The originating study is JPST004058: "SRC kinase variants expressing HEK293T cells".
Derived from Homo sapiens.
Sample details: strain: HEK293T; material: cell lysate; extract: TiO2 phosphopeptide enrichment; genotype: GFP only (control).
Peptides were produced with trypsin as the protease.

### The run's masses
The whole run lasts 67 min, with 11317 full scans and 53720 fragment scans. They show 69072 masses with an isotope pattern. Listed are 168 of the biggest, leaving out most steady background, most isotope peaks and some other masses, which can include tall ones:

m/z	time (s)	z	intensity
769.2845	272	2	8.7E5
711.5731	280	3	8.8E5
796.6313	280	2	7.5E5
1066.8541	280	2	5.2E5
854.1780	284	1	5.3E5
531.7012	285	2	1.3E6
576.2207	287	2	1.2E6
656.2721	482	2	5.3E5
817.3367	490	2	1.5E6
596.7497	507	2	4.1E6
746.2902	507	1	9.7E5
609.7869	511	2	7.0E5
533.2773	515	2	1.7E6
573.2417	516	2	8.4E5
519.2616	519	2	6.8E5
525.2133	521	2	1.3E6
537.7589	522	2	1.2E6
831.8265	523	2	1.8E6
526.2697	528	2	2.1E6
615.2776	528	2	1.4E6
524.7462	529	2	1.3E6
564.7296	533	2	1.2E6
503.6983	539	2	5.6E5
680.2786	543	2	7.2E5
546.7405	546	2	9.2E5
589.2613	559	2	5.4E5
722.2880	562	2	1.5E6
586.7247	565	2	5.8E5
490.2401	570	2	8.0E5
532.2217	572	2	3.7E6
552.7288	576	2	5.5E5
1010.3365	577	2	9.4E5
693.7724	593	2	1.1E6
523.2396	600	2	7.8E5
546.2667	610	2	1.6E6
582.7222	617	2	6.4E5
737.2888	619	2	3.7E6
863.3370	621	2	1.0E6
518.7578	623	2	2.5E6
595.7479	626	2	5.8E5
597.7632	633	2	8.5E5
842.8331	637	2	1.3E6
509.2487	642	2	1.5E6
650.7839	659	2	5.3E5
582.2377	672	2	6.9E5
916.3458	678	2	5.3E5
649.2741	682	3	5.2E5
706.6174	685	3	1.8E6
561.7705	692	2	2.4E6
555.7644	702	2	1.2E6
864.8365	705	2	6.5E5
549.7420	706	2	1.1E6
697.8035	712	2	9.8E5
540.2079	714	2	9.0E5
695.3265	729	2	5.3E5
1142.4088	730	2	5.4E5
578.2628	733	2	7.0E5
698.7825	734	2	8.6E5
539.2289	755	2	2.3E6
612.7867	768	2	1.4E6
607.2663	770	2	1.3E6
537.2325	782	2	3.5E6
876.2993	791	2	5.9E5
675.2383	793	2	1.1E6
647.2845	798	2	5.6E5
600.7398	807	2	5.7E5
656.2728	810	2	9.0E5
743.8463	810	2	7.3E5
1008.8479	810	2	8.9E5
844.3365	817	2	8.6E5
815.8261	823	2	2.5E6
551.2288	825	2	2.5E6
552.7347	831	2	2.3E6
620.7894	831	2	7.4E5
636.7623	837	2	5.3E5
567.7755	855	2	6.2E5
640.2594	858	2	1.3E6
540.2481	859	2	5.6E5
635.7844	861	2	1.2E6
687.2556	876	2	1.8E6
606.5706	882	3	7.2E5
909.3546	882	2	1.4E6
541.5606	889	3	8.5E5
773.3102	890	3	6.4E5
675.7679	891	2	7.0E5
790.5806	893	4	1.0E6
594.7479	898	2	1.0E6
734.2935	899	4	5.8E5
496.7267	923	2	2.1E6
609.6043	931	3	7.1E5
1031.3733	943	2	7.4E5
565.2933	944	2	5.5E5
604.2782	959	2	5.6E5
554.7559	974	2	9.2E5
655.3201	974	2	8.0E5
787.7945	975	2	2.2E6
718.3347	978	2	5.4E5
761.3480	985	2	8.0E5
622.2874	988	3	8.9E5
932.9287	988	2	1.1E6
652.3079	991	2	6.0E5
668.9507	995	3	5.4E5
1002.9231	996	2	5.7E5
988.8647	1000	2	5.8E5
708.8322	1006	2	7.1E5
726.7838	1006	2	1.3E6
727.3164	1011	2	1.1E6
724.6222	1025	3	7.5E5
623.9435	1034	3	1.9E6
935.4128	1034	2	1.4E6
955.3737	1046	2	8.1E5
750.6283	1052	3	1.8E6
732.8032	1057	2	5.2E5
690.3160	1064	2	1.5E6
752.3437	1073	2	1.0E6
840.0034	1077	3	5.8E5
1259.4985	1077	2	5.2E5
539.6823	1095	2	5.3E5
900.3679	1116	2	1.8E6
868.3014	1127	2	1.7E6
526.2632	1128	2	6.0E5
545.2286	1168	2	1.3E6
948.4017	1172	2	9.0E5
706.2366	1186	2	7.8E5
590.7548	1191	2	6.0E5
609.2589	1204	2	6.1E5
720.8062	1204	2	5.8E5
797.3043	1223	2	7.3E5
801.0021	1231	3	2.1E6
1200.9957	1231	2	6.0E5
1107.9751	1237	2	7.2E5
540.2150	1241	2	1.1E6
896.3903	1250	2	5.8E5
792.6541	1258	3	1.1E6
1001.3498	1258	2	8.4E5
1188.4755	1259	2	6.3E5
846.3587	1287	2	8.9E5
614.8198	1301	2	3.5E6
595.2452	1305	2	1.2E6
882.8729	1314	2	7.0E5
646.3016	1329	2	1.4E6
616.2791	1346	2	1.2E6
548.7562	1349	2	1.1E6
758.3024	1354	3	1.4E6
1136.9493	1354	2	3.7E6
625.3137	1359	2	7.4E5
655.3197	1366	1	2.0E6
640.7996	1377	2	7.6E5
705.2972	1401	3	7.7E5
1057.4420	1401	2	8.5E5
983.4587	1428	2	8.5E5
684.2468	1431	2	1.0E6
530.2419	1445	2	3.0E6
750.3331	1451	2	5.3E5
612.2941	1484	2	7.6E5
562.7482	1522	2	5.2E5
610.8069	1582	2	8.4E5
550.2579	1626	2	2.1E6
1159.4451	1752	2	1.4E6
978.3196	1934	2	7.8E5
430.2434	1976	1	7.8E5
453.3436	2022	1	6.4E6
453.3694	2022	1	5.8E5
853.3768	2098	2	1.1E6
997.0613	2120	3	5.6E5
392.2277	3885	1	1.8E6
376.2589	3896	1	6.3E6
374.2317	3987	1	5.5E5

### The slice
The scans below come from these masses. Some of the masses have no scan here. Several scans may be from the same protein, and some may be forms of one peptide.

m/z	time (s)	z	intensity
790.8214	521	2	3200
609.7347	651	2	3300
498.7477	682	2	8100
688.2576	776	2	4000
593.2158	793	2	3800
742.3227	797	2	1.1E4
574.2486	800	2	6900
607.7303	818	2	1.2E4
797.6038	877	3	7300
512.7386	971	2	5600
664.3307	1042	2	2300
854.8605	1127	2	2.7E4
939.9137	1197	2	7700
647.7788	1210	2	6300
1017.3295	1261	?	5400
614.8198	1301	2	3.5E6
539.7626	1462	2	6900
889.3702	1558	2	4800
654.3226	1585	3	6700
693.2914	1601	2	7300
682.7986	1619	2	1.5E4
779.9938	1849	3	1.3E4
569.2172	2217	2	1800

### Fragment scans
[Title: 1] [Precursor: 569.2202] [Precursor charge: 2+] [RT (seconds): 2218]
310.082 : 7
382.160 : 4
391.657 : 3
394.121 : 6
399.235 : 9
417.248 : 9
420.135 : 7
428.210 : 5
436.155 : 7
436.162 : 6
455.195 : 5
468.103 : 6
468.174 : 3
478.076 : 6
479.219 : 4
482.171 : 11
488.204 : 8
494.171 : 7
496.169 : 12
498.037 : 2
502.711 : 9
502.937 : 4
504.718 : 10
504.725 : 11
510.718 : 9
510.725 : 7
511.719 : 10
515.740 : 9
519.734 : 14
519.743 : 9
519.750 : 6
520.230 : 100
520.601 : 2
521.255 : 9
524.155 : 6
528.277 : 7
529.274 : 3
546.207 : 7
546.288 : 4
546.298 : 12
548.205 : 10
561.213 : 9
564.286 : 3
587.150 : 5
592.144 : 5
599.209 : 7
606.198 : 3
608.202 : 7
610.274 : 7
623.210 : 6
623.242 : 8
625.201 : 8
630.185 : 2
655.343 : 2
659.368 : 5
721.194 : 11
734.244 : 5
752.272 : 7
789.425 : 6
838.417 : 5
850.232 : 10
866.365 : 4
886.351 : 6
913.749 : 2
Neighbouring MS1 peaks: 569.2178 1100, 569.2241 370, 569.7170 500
Labelled peaks: y3 417.248, y4 546.288, b4 592.144, b5 721.194, b6 850.232, b7²⁺ 482.171, y3-H2O 399.235, y4-H2O 528.277, y6-H3PO4²⁺ 391.657, b4-H3PO4 494.171, b5-H3PO4 623.210, b6-H3PO4 752.272, p-H3PO4²⁺ 520.230
Peptide: RTS[+79.9663]S[+79.9663]EELR
Confidence: 55%
Other possibilities: RT[+79.9663]SS[+79.9663]EELR (prob. 25%); RT[+79.9663]S[+79.9663]SEELR (prob. 10%)
The peaks do not settle the modification site.
Protein: SLAIN motif-containing protein 2 (SLAIN2, Q9P270)

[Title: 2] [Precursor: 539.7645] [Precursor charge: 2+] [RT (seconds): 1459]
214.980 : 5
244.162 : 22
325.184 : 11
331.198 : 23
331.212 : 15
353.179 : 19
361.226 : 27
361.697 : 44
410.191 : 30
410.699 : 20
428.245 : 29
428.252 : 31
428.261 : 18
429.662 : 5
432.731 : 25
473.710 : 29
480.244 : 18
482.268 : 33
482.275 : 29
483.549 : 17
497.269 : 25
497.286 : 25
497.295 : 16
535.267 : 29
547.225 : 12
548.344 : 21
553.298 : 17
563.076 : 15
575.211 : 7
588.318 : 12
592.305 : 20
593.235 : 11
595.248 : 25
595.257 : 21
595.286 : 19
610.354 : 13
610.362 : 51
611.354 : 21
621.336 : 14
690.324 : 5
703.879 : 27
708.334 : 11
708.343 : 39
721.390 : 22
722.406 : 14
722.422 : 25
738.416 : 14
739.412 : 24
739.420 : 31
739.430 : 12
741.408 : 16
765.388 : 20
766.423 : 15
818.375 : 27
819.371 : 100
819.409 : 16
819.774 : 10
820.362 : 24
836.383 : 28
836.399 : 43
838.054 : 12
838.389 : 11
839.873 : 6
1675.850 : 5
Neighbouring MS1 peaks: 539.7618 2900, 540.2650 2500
Labelled peaks: y2 244.162, y3 331.198, y4 428.252, y5 595.248, y6 708.334, y7 836.399, y5-H3PO4 497.269, y6-H3PO4 610.354, y6-H2O 690.324, y7-H3PO4 738.416, y7-H2O 818.375, y7-NH3 819.371, y7-NH3²⁺ 410.191, b3-H2O 353.179, b5-H3PO4 553.298
Peptide: EIQIS[+79.9663]PSPK
Confidence: 99%
Protein: F-BAR and double SH3 domains protein 2 (FCHSD2, O94868)

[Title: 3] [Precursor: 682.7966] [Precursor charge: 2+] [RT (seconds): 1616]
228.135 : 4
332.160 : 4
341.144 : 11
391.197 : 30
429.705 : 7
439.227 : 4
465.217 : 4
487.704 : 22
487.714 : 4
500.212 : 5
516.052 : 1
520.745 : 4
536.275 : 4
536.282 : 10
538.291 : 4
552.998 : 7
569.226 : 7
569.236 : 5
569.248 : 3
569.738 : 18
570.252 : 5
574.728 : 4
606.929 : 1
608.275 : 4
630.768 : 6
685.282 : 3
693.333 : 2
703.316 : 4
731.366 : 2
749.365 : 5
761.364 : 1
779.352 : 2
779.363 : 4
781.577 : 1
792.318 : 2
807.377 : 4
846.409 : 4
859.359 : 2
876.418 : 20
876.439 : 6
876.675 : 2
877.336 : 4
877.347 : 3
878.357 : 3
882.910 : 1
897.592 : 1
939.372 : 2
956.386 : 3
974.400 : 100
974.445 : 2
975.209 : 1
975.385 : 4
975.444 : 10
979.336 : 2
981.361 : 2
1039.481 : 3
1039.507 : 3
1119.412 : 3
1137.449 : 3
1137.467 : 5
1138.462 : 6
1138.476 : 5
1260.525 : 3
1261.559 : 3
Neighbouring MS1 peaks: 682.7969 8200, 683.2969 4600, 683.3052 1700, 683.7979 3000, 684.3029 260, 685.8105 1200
Labelled peaks: y3 439.227, y4 536.282, y7 877.347, y8 974.400, y8²⁺ 487.704, y9 1137.467, y9²⁺ 569.236, b2 228.135, b3 391.197, y7-H3PO4 779.363, y8-H3PO4 876.418, y8-H2O 956.386, y9-H3PO4 1039.481, y9 iso1 1138.462, y9 iso1 1138.476
Peptide: NLYPSSS[+79.9663]PYTR
Confidence: 75%
Other possibilities: NLYPSS[+79.9663]SPYTR (prob. 15%); NLYPS[+79.9663]SSPYTR (prob. 10%)
The peaks do not settle the modification site.
Protein: Protein SGT1 homolog (SUGT1, Q9Y2Z0)

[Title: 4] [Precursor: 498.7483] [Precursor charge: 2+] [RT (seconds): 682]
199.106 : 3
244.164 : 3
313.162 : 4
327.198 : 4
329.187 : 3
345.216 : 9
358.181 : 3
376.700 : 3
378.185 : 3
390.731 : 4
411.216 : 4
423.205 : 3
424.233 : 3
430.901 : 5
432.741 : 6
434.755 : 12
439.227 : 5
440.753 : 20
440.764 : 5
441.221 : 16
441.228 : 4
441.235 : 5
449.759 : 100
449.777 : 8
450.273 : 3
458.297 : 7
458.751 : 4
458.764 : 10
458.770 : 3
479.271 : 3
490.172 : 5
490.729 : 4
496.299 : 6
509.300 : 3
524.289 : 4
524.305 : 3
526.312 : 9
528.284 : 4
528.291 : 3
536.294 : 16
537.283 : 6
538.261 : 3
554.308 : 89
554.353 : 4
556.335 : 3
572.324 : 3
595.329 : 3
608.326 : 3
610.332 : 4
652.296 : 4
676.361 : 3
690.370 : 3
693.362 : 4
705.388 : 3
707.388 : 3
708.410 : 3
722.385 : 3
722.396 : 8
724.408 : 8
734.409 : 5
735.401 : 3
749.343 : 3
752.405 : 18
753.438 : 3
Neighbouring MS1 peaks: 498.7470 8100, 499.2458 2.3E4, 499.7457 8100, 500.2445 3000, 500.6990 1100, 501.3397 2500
Labelled peaks: y3 345.216, y4 458.297, b3 358.181, b6 749.343, y3-H2O 327.198, b4-H3PO4 441.221, b5-H3PO4 554.308, b7-H3PO4 752.405, b7-H3PO4²⁺ 376.700, p-H3PO4²⁺ 449.759, int PT 199.106
Peptide: RNST[+79.9663]IPTK
Confidence: 85%
Other possibilities: RNS[+79.9663]TIPTK (prob. 10%)
The peaks do not settle the modification site.
Protein: Heat shock 70 kDa protein 1A (HSPA1A, P0DMV8) (or a close relative)

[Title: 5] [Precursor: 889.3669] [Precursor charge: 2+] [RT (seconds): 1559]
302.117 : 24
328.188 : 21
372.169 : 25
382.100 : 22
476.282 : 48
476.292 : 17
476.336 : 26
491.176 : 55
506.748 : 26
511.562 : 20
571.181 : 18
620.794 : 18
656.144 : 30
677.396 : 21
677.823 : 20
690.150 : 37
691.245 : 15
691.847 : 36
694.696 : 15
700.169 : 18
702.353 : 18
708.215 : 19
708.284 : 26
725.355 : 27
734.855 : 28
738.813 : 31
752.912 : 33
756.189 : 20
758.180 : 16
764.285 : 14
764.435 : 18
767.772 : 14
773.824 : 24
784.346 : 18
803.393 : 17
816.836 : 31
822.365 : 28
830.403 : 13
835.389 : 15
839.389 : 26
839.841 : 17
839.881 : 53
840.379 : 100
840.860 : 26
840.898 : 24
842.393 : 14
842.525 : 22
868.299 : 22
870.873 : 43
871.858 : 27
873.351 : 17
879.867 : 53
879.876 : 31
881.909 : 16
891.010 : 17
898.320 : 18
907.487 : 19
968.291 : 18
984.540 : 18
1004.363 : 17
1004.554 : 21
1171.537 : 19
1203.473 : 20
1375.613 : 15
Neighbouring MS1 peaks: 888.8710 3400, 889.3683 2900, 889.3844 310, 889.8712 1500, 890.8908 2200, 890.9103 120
Labelled peaks: no assignments
Peptide: no confident match

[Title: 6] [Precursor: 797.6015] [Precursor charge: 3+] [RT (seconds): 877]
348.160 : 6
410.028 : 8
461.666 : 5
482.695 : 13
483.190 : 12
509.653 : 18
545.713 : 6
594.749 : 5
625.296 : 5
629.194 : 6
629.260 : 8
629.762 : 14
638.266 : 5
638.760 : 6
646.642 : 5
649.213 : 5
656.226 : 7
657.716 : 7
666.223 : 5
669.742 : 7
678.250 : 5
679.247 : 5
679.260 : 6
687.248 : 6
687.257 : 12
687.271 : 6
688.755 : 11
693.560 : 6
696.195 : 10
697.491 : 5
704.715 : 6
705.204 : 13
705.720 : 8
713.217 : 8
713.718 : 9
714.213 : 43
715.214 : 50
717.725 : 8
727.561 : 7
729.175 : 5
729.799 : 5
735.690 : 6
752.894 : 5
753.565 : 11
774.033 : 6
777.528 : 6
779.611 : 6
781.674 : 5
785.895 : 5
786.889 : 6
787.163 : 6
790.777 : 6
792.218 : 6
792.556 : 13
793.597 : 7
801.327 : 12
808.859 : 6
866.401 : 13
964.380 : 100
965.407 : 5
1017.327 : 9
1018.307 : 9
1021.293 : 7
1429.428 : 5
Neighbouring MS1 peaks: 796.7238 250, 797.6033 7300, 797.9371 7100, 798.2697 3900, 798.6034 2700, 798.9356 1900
Labelled peaks: no assignments
Peptide: not identified

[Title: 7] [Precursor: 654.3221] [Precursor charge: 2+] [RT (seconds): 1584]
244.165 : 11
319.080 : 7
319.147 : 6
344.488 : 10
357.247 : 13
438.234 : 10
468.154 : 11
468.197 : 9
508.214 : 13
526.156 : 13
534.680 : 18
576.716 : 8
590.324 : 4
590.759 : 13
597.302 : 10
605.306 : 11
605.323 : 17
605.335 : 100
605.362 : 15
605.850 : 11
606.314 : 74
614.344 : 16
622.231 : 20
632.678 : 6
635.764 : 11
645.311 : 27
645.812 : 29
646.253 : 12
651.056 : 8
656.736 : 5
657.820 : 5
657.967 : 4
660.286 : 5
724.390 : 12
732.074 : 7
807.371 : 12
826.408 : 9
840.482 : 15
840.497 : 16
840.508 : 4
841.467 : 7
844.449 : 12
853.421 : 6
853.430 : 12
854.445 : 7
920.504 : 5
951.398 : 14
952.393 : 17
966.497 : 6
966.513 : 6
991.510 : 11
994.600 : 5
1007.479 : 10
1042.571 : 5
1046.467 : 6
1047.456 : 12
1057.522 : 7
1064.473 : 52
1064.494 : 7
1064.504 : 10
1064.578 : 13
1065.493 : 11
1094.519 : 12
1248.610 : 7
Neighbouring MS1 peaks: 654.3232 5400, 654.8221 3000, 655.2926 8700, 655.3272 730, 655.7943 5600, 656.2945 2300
Labelled peaks: y2 244.165, y3 357.247, y8 840.482, y9 1007.479, y10 1094.519, b4 468.154, b6 622.231, b9 951.398, b10 1064.473, b9-H3PO4 853.421, b10-H3PO4 966.497, b10-H2O 1046.467, b10-NH3 1047.456, p-H3PO4²⁺ 605.335, p-H2O²⁺ 645.311, p-NH3²⁺ 645.812, b9 iso1 952.393
Peptide: RGSS[+79.9663]PGSLEIPK
Confidence: 90%
Other possibilities: RGS[+79.9663]SPGSLEIPK (prob. 10%)
The peaks do not settle the modification site.
Protein: Ral GTPase-activating protein subunit alpha-1 (RALGAPA1, Q6GYQ0)

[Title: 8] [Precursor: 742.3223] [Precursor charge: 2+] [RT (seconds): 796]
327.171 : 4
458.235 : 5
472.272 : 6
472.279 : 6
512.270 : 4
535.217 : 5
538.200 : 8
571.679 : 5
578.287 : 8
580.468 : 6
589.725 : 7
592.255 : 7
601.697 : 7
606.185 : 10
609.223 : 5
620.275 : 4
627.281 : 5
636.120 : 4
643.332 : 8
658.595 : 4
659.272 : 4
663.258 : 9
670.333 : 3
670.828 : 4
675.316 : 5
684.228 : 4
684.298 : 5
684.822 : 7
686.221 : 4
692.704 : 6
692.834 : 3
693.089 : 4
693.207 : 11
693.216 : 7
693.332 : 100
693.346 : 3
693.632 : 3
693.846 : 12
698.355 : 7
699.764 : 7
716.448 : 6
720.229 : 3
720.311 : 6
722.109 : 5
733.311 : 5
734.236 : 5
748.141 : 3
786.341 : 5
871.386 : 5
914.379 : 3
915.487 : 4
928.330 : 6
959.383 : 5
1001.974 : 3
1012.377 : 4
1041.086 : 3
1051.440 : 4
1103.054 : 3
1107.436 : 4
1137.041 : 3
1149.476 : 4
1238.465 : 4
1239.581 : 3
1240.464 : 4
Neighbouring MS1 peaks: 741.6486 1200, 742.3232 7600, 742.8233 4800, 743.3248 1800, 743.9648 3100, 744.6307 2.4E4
Labelled peaks: y4 472.279, y10²⁺ 627.281, b4 458.235, b8 1012.377, b10 1238.465, y6-H3PO4 670.333, y10-H3PO4²⁺ 578.287, b8-H3PO4 914.379, b11-H3PO4 1239.581, b11-H3PO4²⁺ 620.275, p-H3PO4²⁺ 693.332, p-H2O²⁺ 733.311
Peptide: TEAREES[+79.9663]EPEVK
Confidence: 50%
Protein: Microtubule-associated protein 1A (MAP1A, P78559), if the peptide is right

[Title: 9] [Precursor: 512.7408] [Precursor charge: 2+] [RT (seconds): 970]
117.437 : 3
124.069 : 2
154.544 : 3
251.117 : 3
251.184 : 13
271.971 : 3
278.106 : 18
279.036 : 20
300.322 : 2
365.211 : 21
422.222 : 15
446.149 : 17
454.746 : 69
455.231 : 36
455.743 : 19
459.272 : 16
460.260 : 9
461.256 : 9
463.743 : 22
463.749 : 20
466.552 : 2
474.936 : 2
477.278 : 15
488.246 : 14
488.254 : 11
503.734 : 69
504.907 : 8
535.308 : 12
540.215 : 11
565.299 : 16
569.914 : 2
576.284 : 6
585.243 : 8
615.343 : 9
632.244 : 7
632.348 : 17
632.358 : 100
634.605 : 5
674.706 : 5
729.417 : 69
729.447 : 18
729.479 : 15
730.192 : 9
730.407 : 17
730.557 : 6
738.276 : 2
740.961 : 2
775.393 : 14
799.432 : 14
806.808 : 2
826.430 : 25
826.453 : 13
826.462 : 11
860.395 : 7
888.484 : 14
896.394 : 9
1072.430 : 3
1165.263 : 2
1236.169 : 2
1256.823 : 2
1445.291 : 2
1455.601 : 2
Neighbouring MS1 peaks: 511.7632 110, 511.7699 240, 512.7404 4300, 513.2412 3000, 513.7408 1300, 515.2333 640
Labelled peaks: y4 422.222, y5 535.308, y6 632.358, y7 729.417, y7²⁺ 365.211, y6-NH3 615.343, b2-NH3 279.036, b5-H2O 585.243, p-H3PO4²⁺ 463.749, p-H2O²⁺ 503.734
Peptide: QS[+79.9663]PPISTSK
Confidence: 98%
Protein: Dual specificity protein kinase TTK (TTK, P33981)

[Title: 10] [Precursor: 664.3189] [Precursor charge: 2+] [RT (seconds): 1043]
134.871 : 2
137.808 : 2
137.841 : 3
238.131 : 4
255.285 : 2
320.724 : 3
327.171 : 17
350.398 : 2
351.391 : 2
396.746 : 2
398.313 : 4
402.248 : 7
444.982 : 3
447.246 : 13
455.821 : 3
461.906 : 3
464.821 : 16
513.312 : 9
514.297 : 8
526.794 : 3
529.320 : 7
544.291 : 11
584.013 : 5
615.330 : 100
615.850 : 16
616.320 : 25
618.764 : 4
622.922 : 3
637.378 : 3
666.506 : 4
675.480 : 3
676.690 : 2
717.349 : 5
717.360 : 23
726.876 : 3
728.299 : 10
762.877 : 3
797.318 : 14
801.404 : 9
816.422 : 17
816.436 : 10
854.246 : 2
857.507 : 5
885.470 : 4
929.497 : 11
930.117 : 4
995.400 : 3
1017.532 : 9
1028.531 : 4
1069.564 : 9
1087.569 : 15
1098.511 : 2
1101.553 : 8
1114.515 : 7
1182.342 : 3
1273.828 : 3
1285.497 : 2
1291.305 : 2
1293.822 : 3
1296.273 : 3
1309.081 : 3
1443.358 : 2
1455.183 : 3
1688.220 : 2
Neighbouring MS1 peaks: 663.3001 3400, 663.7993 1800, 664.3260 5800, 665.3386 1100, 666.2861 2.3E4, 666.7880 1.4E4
Labelled peaks: y5 728.299, y9 1114.515, b6 513.312, b9 885.470, y6-H3PO4 717.349, y6-H2O 797.318, y7-H3PO4 816.422, y8-H3PO4 929.497, y10-H3PO4 1087.569, y10-H3PO4²⁺ 544.291, p-H3PO4²⁺ 615.330
Peptide: AAASLVSREES[+79.9663]K
Confidence: 95%
Protein: Ral GTPase-activating protein subunit alpha-1 (RALGAPA1, Q6GYQ0)

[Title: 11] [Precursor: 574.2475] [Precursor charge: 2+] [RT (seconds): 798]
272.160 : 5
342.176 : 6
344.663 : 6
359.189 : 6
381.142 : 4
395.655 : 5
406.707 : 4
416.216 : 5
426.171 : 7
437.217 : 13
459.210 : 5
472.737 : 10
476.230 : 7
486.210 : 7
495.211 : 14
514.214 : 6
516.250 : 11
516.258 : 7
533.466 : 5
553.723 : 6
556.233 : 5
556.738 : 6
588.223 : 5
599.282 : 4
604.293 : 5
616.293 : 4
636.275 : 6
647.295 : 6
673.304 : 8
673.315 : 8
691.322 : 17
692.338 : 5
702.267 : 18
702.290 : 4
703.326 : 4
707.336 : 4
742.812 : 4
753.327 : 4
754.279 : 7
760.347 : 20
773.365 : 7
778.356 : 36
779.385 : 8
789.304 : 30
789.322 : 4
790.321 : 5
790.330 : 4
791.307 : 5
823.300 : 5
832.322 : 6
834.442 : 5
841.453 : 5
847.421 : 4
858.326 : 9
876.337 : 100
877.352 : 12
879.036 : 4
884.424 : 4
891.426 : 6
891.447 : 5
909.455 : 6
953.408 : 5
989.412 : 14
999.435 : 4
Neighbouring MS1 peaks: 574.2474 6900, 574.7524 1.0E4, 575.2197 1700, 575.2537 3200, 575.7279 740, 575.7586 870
Labelled peaks: b3 272.160, b8 876.337, b7-H2O 691.322, b8-H3PO4 778.356, b8-H2O 858.326
Peptide: VTAQDHGS[+79.9663]PR
Confidence: 60%
Protein: Cadherin EGF LAG seven-pass G-type receptor 3 (CELSR3, Q9NYQ7), if the peptide is right

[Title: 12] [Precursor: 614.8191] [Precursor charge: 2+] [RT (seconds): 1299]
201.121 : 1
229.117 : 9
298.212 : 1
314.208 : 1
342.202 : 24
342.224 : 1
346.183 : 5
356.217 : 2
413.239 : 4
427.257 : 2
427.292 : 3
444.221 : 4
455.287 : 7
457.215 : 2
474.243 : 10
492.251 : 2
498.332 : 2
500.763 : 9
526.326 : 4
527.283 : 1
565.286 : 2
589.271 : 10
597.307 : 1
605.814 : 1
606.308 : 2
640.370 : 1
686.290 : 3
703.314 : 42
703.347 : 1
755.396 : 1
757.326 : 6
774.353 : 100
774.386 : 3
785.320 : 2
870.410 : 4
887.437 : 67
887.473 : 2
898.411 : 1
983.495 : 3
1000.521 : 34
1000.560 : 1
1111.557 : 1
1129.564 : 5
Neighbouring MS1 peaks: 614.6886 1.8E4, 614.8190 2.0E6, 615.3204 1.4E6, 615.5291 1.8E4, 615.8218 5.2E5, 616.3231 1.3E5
Labelled peaks: y3 346.183, y4 474.243, y5 589.271, y6 703.314, y7 774.353, y8 887.437, y8²⁺ 444.221, y9 1000.521, y9²⁺ 500.763, y10 1129.564, y10²⁺ 565.286, b2 229.117, b3 342.202, b4 455.287, b5 526.326, b6 640.370, b7 755.396, y4-NH3 457.215, y6-NH3 686.290, y7-NH3 757.326, y8-NH3 870.410, y9-NH3 983.495, y9-NH3²⁺ 492.251, y10-H2O 1111.557, a2 201.121, a3 314.208, a4 427.292, a5 498.332, p-H2O²⁺ 605.814, p-NH3²⁺ 606.308, int IIA 298.212, int EII 356.217, int EIIA 427.257
Peptide: VEIIANDQGNR
Confidence: 70%
Other possibilities: VEILANDQGNR (prob. 25%)
The sequence fits with Ile and with Leu.
Protein: Heat shock 70 kDa protein 1A (HSPA1A, P0DMV8) (or a close relative)

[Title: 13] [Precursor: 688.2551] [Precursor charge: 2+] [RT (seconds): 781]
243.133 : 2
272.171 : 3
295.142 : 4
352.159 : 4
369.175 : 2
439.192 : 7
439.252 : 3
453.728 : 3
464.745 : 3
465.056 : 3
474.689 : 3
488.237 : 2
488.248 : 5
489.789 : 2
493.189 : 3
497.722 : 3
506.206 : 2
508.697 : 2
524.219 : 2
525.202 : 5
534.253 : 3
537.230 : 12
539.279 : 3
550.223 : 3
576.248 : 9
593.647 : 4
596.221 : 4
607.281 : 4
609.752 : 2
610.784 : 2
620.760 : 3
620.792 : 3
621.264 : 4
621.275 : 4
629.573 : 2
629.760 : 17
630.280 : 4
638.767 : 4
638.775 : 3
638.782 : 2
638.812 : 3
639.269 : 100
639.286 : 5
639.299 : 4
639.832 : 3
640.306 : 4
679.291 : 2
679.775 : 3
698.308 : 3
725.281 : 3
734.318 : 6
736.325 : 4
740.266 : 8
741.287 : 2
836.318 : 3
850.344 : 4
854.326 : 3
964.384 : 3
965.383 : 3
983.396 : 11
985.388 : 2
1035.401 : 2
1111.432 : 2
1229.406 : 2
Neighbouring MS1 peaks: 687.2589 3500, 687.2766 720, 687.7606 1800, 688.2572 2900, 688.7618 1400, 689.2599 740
Labelled peaks: y6 740.266, y9 983.396, y11²⁺ 576.248, b12 1229.406, y9-H2O 965.383, b4-H3PO4 295.142, b5-H3PO4 352.159, b6-H3PO4 439.192, p-H3PO4²⁺ 639.269
Peptide: GS[+79.9663]PAGSVGC[+57.0215]C[+57.0215]SEK
Confidence: 99%
Protein: Desmocollin-3 (DSC3, Q14574), a common contaminant

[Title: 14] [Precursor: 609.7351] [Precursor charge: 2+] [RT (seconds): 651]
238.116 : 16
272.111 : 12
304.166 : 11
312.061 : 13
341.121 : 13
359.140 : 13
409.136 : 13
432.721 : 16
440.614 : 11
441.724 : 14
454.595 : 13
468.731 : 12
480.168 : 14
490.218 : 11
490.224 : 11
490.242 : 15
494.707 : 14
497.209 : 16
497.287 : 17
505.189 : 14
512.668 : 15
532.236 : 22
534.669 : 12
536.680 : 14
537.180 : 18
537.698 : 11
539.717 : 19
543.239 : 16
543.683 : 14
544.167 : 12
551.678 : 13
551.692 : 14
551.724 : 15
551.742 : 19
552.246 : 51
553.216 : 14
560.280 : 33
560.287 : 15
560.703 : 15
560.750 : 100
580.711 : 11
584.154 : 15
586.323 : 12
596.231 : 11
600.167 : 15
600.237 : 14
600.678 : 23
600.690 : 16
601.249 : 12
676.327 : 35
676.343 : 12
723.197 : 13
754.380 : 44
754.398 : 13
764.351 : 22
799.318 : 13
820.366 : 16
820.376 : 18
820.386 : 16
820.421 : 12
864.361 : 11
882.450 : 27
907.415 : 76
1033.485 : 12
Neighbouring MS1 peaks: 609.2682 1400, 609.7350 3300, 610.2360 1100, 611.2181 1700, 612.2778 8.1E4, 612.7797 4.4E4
Labelled peaks: y2 304.166, y4 490.224, y6 676.327, y8 820.376, y9 907.415, b3 312.061, p-H3PO4²⁺ 560.750
Peptide: S[+79.9663]SGSGSSVADER
Confidence: 65%
Other possibilities: SS[+79.9663]GSGSSVADER (prob. 20%)
The peaks do not settle the modification site.
Protein: GRB2-associated-binding protein 1 (GAB1, Q13480)

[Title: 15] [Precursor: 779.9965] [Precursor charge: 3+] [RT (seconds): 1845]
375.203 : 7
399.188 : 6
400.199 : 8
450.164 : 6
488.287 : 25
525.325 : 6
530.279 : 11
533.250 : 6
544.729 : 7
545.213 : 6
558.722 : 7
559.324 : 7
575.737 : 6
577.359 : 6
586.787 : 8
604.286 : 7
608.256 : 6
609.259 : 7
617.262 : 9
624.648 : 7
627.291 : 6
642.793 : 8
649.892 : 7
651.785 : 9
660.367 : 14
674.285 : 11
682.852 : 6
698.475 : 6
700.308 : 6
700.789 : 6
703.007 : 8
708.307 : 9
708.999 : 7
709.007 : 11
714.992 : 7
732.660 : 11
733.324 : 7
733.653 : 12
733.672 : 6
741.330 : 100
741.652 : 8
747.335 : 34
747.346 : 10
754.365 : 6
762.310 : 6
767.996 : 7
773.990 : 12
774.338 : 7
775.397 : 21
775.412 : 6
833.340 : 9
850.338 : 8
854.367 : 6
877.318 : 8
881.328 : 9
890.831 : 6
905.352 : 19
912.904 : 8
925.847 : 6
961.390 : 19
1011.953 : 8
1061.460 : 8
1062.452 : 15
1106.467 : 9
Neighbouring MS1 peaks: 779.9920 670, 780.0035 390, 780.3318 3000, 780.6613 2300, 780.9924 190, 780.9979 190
Labelled peaks: y3 375.203, y4 488.287, y5 559.324, y6 660.367, y7 775.397, y16²⁺ 961.390, y17³⁺ 674.285, y18²⁺ 1061.460, y19³⁺ 741.652, b5 530.279, b7 754.365, b11²⁺ 617.262, b16²⁺ 925.847, y9-NH3²⁺ 544.729, y12-H2O²⁺ 700.308, y12-NH3²⁺ 700.789, b4-H2O 399.188, b11-H2O²⁺ 608.256, b12-H2O²⁺ 651.785, b15-H2O²⁺ 881.328, p-H3PO4³⁺ 747.335, p-H2O³⁺ 773.990
Peptide: DTTVISHS[+79.9663]PNTSY[+79.9663]DTALEAR
Confidence: 35%
Other possibilities: DTTVISHS[+79.9663]PNTS[+79.9663]YDTALEAR (prob. 25%); DTTVISHS[+79.9663]PNT[+79.9663]SYDTALEAR (prob. 15%); DTTVIS[+79.9663]HS[+79.9663]PNTSYDTALEAR (prob. 5%)
The peaks do not settle the modification site.
Protein: Angiomotin (AMOT, Q4VCS5), if the peptide is right

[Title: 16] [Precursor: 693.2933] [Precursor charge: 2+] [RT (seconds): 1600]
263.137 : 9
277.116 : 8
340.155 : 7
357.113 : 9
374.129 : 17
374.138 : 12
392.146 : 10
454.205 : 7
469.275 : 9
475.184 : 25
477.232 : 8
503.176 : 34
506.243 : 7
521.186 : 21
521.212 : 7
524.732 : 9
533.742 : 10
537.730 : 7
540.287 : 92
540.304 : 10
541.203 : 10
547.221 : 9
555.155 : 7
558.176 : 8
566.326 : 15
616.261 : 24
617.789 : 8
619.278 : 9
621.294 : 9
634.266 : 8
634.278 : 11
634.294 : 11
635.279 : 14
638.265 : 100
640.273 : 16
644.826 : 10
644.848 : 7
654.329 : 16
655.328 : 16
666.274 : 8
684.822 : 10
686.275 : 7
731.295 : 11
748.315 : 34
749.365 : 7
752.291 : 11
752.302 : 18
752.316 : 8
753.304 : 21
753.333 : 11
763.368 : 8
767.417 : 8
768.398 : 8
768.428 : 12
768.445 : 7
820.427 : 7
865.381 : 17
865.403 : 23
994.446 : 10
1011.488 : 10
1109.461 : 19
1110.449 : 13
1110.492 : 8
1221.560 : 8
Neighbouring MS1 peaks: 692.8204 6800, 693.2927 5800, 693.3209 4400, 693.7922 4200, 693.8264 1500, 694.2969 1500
Labelled peaks: y4 541.203, y5 638.265, y6 752.302, y7 865.403, y8 994.446, y9 1109.461, b2 277.116, b3 392.146, b4 521.186, b5 634.266, b6 748.315, y5-H3PO4 540.287, y6-H3PO4 654.329, y7-H3PO4 767.417, y9-H3PO4 1011.488, y9-H3PO4²⁺ 506.243, b3-H2O 374.138, b4-H2O 503.176, b5-H2O 616.261, b6-NH3 731.295
Peptide: EFDELNPS[+79.9663]AQR
Confidence: 99%
Protein: Sarcoplasmic/endoplasmic reticulum calcium ATPase 2 (ATP2A2, P16615)

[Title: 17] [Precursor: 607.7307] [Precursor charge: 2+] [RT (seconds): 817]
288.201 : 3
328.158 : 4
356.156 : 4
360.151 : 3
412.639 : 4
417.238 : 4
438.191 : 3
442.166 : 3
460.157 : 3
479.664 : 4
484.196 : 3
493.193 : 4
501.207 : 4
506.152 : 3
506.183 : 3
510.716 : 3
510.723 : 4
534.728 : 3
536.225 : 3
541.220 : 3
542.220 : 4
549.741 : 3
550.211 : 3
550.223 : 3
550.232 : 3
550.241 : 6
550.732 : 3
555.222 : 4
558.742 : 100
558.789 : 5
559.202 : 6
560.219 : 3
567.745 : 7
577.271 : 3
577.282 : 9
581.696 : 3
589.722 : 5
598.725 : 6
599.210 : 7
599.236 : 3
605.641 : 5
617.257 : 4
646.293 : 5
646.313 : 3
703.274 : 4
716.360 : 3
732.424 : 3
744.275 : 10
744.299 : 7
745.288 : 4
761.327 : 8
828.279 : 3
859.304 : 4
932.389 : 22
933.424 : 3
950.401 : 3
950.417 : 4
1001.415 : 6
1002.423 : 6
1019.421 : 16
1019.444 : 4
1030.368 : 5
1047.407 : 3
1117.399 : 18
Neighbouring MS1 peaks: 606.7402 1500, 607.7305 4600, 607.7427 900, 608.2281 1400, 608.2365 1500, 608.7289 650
Labelled peaks: y2 288.201, y3 417.238, y4 577.271, y5 744.275, y6 859.304, y8 1030.368, y9 1117.399, y9²⁺ 559.202, b4 356.156, y5-H3PO4 646.293, y6-H3PO4 761.327, y7-H3PO4²⁺ 438.191, y8-H3PO4 932.389, y9-H3PO4 1019.421, p-H3PO4²⁺ 558.742, p-H2O²⁺ 598.725, p-NH3²⁺ 599.210
Peptide: PSGNDS[+79.9663]C[+57.0215]ELR
Confidence: 99%
Protein: Dual specificity protein kinase TTK (TTK, P33981)

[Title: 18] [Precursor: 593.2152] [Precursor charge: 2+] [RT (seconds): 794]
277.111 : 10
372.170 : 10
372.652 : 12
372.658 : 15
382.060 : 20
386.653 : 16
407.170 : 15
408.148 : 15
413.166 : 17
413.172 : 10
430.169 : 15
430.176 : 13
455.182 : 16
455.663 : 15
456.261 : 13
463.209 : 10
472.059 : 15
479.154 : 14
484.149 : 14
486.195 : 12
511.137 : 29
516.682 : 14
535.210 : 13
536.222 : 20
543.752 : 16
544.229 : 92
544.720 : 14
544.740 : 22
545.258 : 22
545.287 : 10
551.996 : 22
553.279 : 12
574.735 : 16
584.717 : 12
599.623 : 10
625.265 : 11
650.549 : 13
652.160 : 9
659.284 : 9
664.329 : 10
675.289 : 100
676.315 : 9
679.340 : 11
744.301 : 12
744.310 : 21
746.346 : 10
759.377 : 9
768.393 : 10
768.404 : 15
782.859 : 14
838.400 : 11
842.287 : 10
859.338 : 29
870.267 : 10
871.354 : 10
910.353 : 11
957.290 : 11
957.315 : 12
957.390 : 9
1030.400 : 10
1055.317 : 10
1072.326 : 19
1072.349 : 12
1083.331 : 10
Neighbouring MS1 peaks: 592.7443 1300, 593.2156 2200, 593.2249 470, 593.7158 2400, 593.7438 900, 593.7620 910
Labelled peaks: y3 463.209, y5 675.289, y6 842.287, y7 957.315, y8 1072.349, y6-H3PO4 744.310, y6-H3PO4²⁺ 372.658, y7-H3PO4 859.338, y7-H3PO4²⁺ 430.169, y8-NH3 1055.317, b4-H3PO4 413.166, p-H3PO4²⁺ 544.229
Peptide: LDDS[+79.9663]PDQC[+57.0215]R
Confidence: 99%
Protein: Ankyrin-3 (ANK3, Q12955)

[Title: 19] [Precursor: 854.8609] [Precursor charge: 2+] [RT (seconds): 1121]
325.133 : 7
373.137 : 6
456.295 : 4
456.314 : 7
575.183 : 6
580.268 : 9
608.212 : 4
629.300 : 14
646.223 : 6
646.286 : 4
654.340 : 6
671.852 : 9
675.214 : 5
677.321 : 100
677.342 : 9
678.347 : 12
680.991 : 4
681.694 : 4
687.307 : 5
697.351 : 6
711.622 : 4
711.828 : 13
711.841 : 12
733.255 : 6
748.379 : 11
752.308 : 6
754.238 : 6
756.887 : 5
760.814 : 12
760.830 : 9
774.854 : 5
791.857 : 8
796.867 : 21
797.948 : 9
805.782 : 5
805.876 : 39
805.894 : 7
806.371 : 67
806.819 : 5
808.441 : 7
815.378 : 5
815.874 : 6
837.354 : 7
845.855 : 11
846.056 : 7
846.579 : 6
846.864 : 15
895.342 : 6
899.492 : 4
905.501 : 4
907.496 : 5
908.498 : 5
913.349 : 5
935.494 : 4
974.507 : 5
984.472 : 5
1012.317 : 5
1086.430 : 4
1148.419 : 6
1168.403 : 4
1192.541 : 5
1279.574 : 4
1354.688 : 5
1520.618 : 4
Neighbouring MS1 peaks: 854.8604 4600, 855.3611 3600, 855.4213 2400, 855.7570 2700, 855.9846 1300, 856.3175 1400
Labelled peaks: y4 456.295, y10²⁺ 580.268, y12²⁺ 677.321, y13²⁺ 760.814, b10 1086.430, y13-H3PO4²⁺ 711.828, y13-NH3²⁺ 752.308, p-H3PO4²⁺ 805.876, p-H2O²⁺ 845.855, p-H3PO4²⁺ iso1 806.371
Peptide: TSS[+79.9663]PPSSPQHS[+79.9663]PALR
Confidence: 45%
Other possibilities: TSS[+79.9663]PPSS[+79.9663]PQHSPALR (prob. 30%); TSS[+79.9663]PPS[+79.9663]SPQHSPALR (prob. 10%)
The peaks do not settle the modification site.
Protein: PR domain zinc finger protein 2 (PRDM2, Q13029)

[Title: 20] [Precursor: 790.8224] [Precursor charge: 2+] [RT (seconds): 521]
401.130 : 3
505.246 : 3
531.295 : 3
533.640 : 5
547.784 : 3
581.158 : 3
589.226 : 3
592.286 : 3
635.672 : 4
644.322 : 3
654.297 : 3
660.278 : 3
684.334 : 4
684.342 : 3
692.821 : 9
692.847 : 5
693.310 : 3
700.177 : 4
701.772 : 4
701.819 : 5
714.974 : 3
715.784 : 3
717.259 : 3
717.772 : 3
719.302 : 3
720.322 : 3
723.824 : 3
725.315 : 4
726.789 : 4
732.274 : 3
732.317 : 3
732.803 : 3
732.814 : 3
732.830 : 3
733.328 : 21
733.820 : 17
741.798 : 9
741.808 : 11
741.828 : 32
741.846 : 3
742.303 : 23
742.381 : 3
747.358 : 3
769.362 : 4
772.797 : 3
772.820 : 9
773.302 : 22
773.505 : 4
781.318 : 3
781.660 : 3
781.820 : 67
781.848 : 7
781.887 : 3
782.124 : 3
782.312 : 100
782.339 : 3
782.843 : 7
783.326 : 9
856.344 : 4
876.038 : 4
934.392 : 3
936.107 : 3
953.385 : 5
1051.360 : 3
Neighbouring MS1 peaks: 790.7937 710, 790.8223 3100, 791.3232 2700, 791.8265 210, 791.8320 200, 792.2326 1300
Labelled peaks: y8 856.344, y13²⁺ 726.789, b13²⁺ 717.772, p-H3PO4²⁺ 741.828, p-H2O²⁺ 781.820, p-NH3²⁺ 782.312
Peptide: QRS[+79.9663]ATTTGS[+79.9663]PGTEK
Confidence: 25%
Other possibilities: QRSAT[+79.9663]TTGS[+79.9663]PGTEK (prob. 10%); QRS[+79.9663]ATTTGSPGT[+79.9663]EK (prob. 5%); QRSATT[+79.9663]TGS[+79.9663]PGTEK (prob. 5%)
The peaks do not settle the modification site.
Protein: Ral GTPase-activating protein subunit alpha-1 (RALGAPA1, Q6GYQ0), if the peptide is right

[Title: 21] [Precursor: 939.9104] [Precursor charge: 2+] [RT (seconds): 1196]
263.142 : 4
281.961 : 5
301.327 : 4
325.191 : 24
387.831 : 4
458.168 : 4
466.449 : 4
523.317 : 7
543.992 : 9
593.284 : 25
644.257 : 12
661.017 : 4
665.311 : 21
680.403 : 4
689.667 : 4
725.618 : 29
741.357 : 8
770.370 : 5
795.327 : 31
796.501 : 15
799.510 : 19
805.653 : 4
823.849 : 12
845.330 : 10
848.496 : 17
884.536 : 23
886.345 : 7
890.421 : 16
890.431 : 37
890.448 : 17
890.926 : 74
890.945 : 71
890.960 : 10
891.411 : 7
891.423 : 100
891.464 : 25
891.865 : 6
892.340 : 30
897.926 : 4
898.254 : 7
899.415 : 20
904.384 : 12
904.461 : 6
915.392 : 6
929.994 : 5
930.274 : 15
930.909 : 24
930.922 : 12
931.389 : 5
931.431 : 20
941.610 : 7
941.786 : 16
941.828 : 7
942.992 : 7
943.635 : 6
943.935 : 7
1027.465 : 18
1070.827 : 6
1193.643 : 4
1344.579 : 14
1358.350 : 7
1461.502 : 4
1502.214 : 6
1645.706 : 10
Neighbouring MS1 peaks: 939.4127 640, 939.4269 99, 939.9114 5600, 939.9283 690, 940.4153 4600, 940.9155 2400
Labelled peaks: y7 795.327, b5 665.311, b7 899.415, b8 1027.465, p-H3PO4²⁺ 890.926, p-H2O²⁺ 930.909, p-NH3²⁺ 931.389
Peptide: RVS[+79.9663]LEPHQGPGTPES[+79.9663]K
Confidence: 60%
Other possibilities: RVS[+79.9663]LEPHQGPGT[+79.9663]PESK (prob. 30%)
The peaks do not settle the modification site.
Protein: Nuclear mitotic apparatus protein 1 (NUMA1, Q14980)

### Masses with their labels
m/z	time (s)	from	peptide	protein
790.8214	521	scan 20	QRS[+79.9663]ATTTGS[+79.9663]PGTEK (only a guess)	RALGAPA1, if the peptide is right
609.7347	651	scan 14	S[+79.9663]SGSGSSVADER (site uncertain)	GAB1
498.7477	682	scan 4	RNST[+79.9663]IPTK (site uncertain)	HSPA1A (or a close relative)
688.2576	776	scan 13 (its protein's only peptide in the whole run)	GS[+79.9663]PAGSVGC[+57.0215]C[+57.0215]SEK	DSC3, a contaminant (rests on one peptide)
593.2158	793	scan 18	LDDS[+79.9663]PDQC[+57.0215]R	ANK3
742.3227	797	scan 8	TEAREES[+79.9663]EPEVK (only a guess)	MAP1A, if the peptide is right
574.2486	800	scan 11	VTAQDHGS[+79.9663]PR (uncertain)	CELSR3, if the peptide is right
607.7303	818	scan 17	PSGNDS[+79.9663]C[+57.0215]ELR	TTK
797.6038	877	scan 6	not assigned	-
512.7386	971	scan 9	QS[+79.9663]PPISTSK	TTK
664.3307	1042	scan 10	AAASLVSREES[+79.9663]K	RALGAPA1
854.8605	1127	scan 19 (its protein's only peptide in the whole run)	TSS[+79.9663]PPSSPQHS[+79.9663]PALR (site uncertain)	PRDM2 (rests on one peptide)
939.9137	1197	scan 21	RVS[+79.9663]LEPHQGPGTPES[+79.9663]K (site uncertain)	NUMA1
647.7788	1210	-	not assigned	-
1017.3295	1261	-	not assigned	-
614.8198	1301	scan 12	VEIIANDQGNR (I or L uncertain)	HSPA1A (or a close relative)
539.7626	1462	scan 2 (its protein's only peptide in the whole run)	EIQIS[+79.9663]PSPK	FCHSD2 (rests on one peptide)
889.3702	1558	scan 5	not assigned	-
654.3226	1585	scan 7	RGSS[+79.9663]PGSLEIPK (site uncertain)	RALGAPA1
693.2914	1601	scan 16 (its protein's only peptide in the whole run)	EFDELNPS[+79.9663]AQR	ATP2A2 (rests on one peptide)
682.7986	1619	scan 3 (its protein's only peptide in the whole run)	NLYPSSS[+79.9663]PYTR (site uncertain)	SUGT1 (rests on one peptide)
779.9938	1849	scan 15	DTTVISHS[+79.9663]PNTSY[+79.9663]DTALEAR (only a guess)	AMOT, if the peptide is right
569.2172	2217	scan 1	RTS[+79.9663]S[+79.9663]EELR (site uncertain)	SLAIN2

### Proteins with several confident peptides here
- Scans 4 and 12: 2 peptides of Heat shock 70 kDa protein 1A (HSPA1A, P0DMV8). These scans cover residues 26-36 and 416-423 of its 641 residues. Each could also come from a close relative.
- Scans 7 and 10: 2 peptides of Ral GTPase-activating protein subunit alpha-1 (RALGAPA1, Q6GYQ0). These scans cover residues 339-350 and 858-869 of its 2036 residues. Scan 20 may belong here too.
- Scans 9 and 17: 2 peptides of Dual specificity protein kinase TTK (TTK, P33981). These scans cover residues 316-325 and 435-443 of its 857 residues.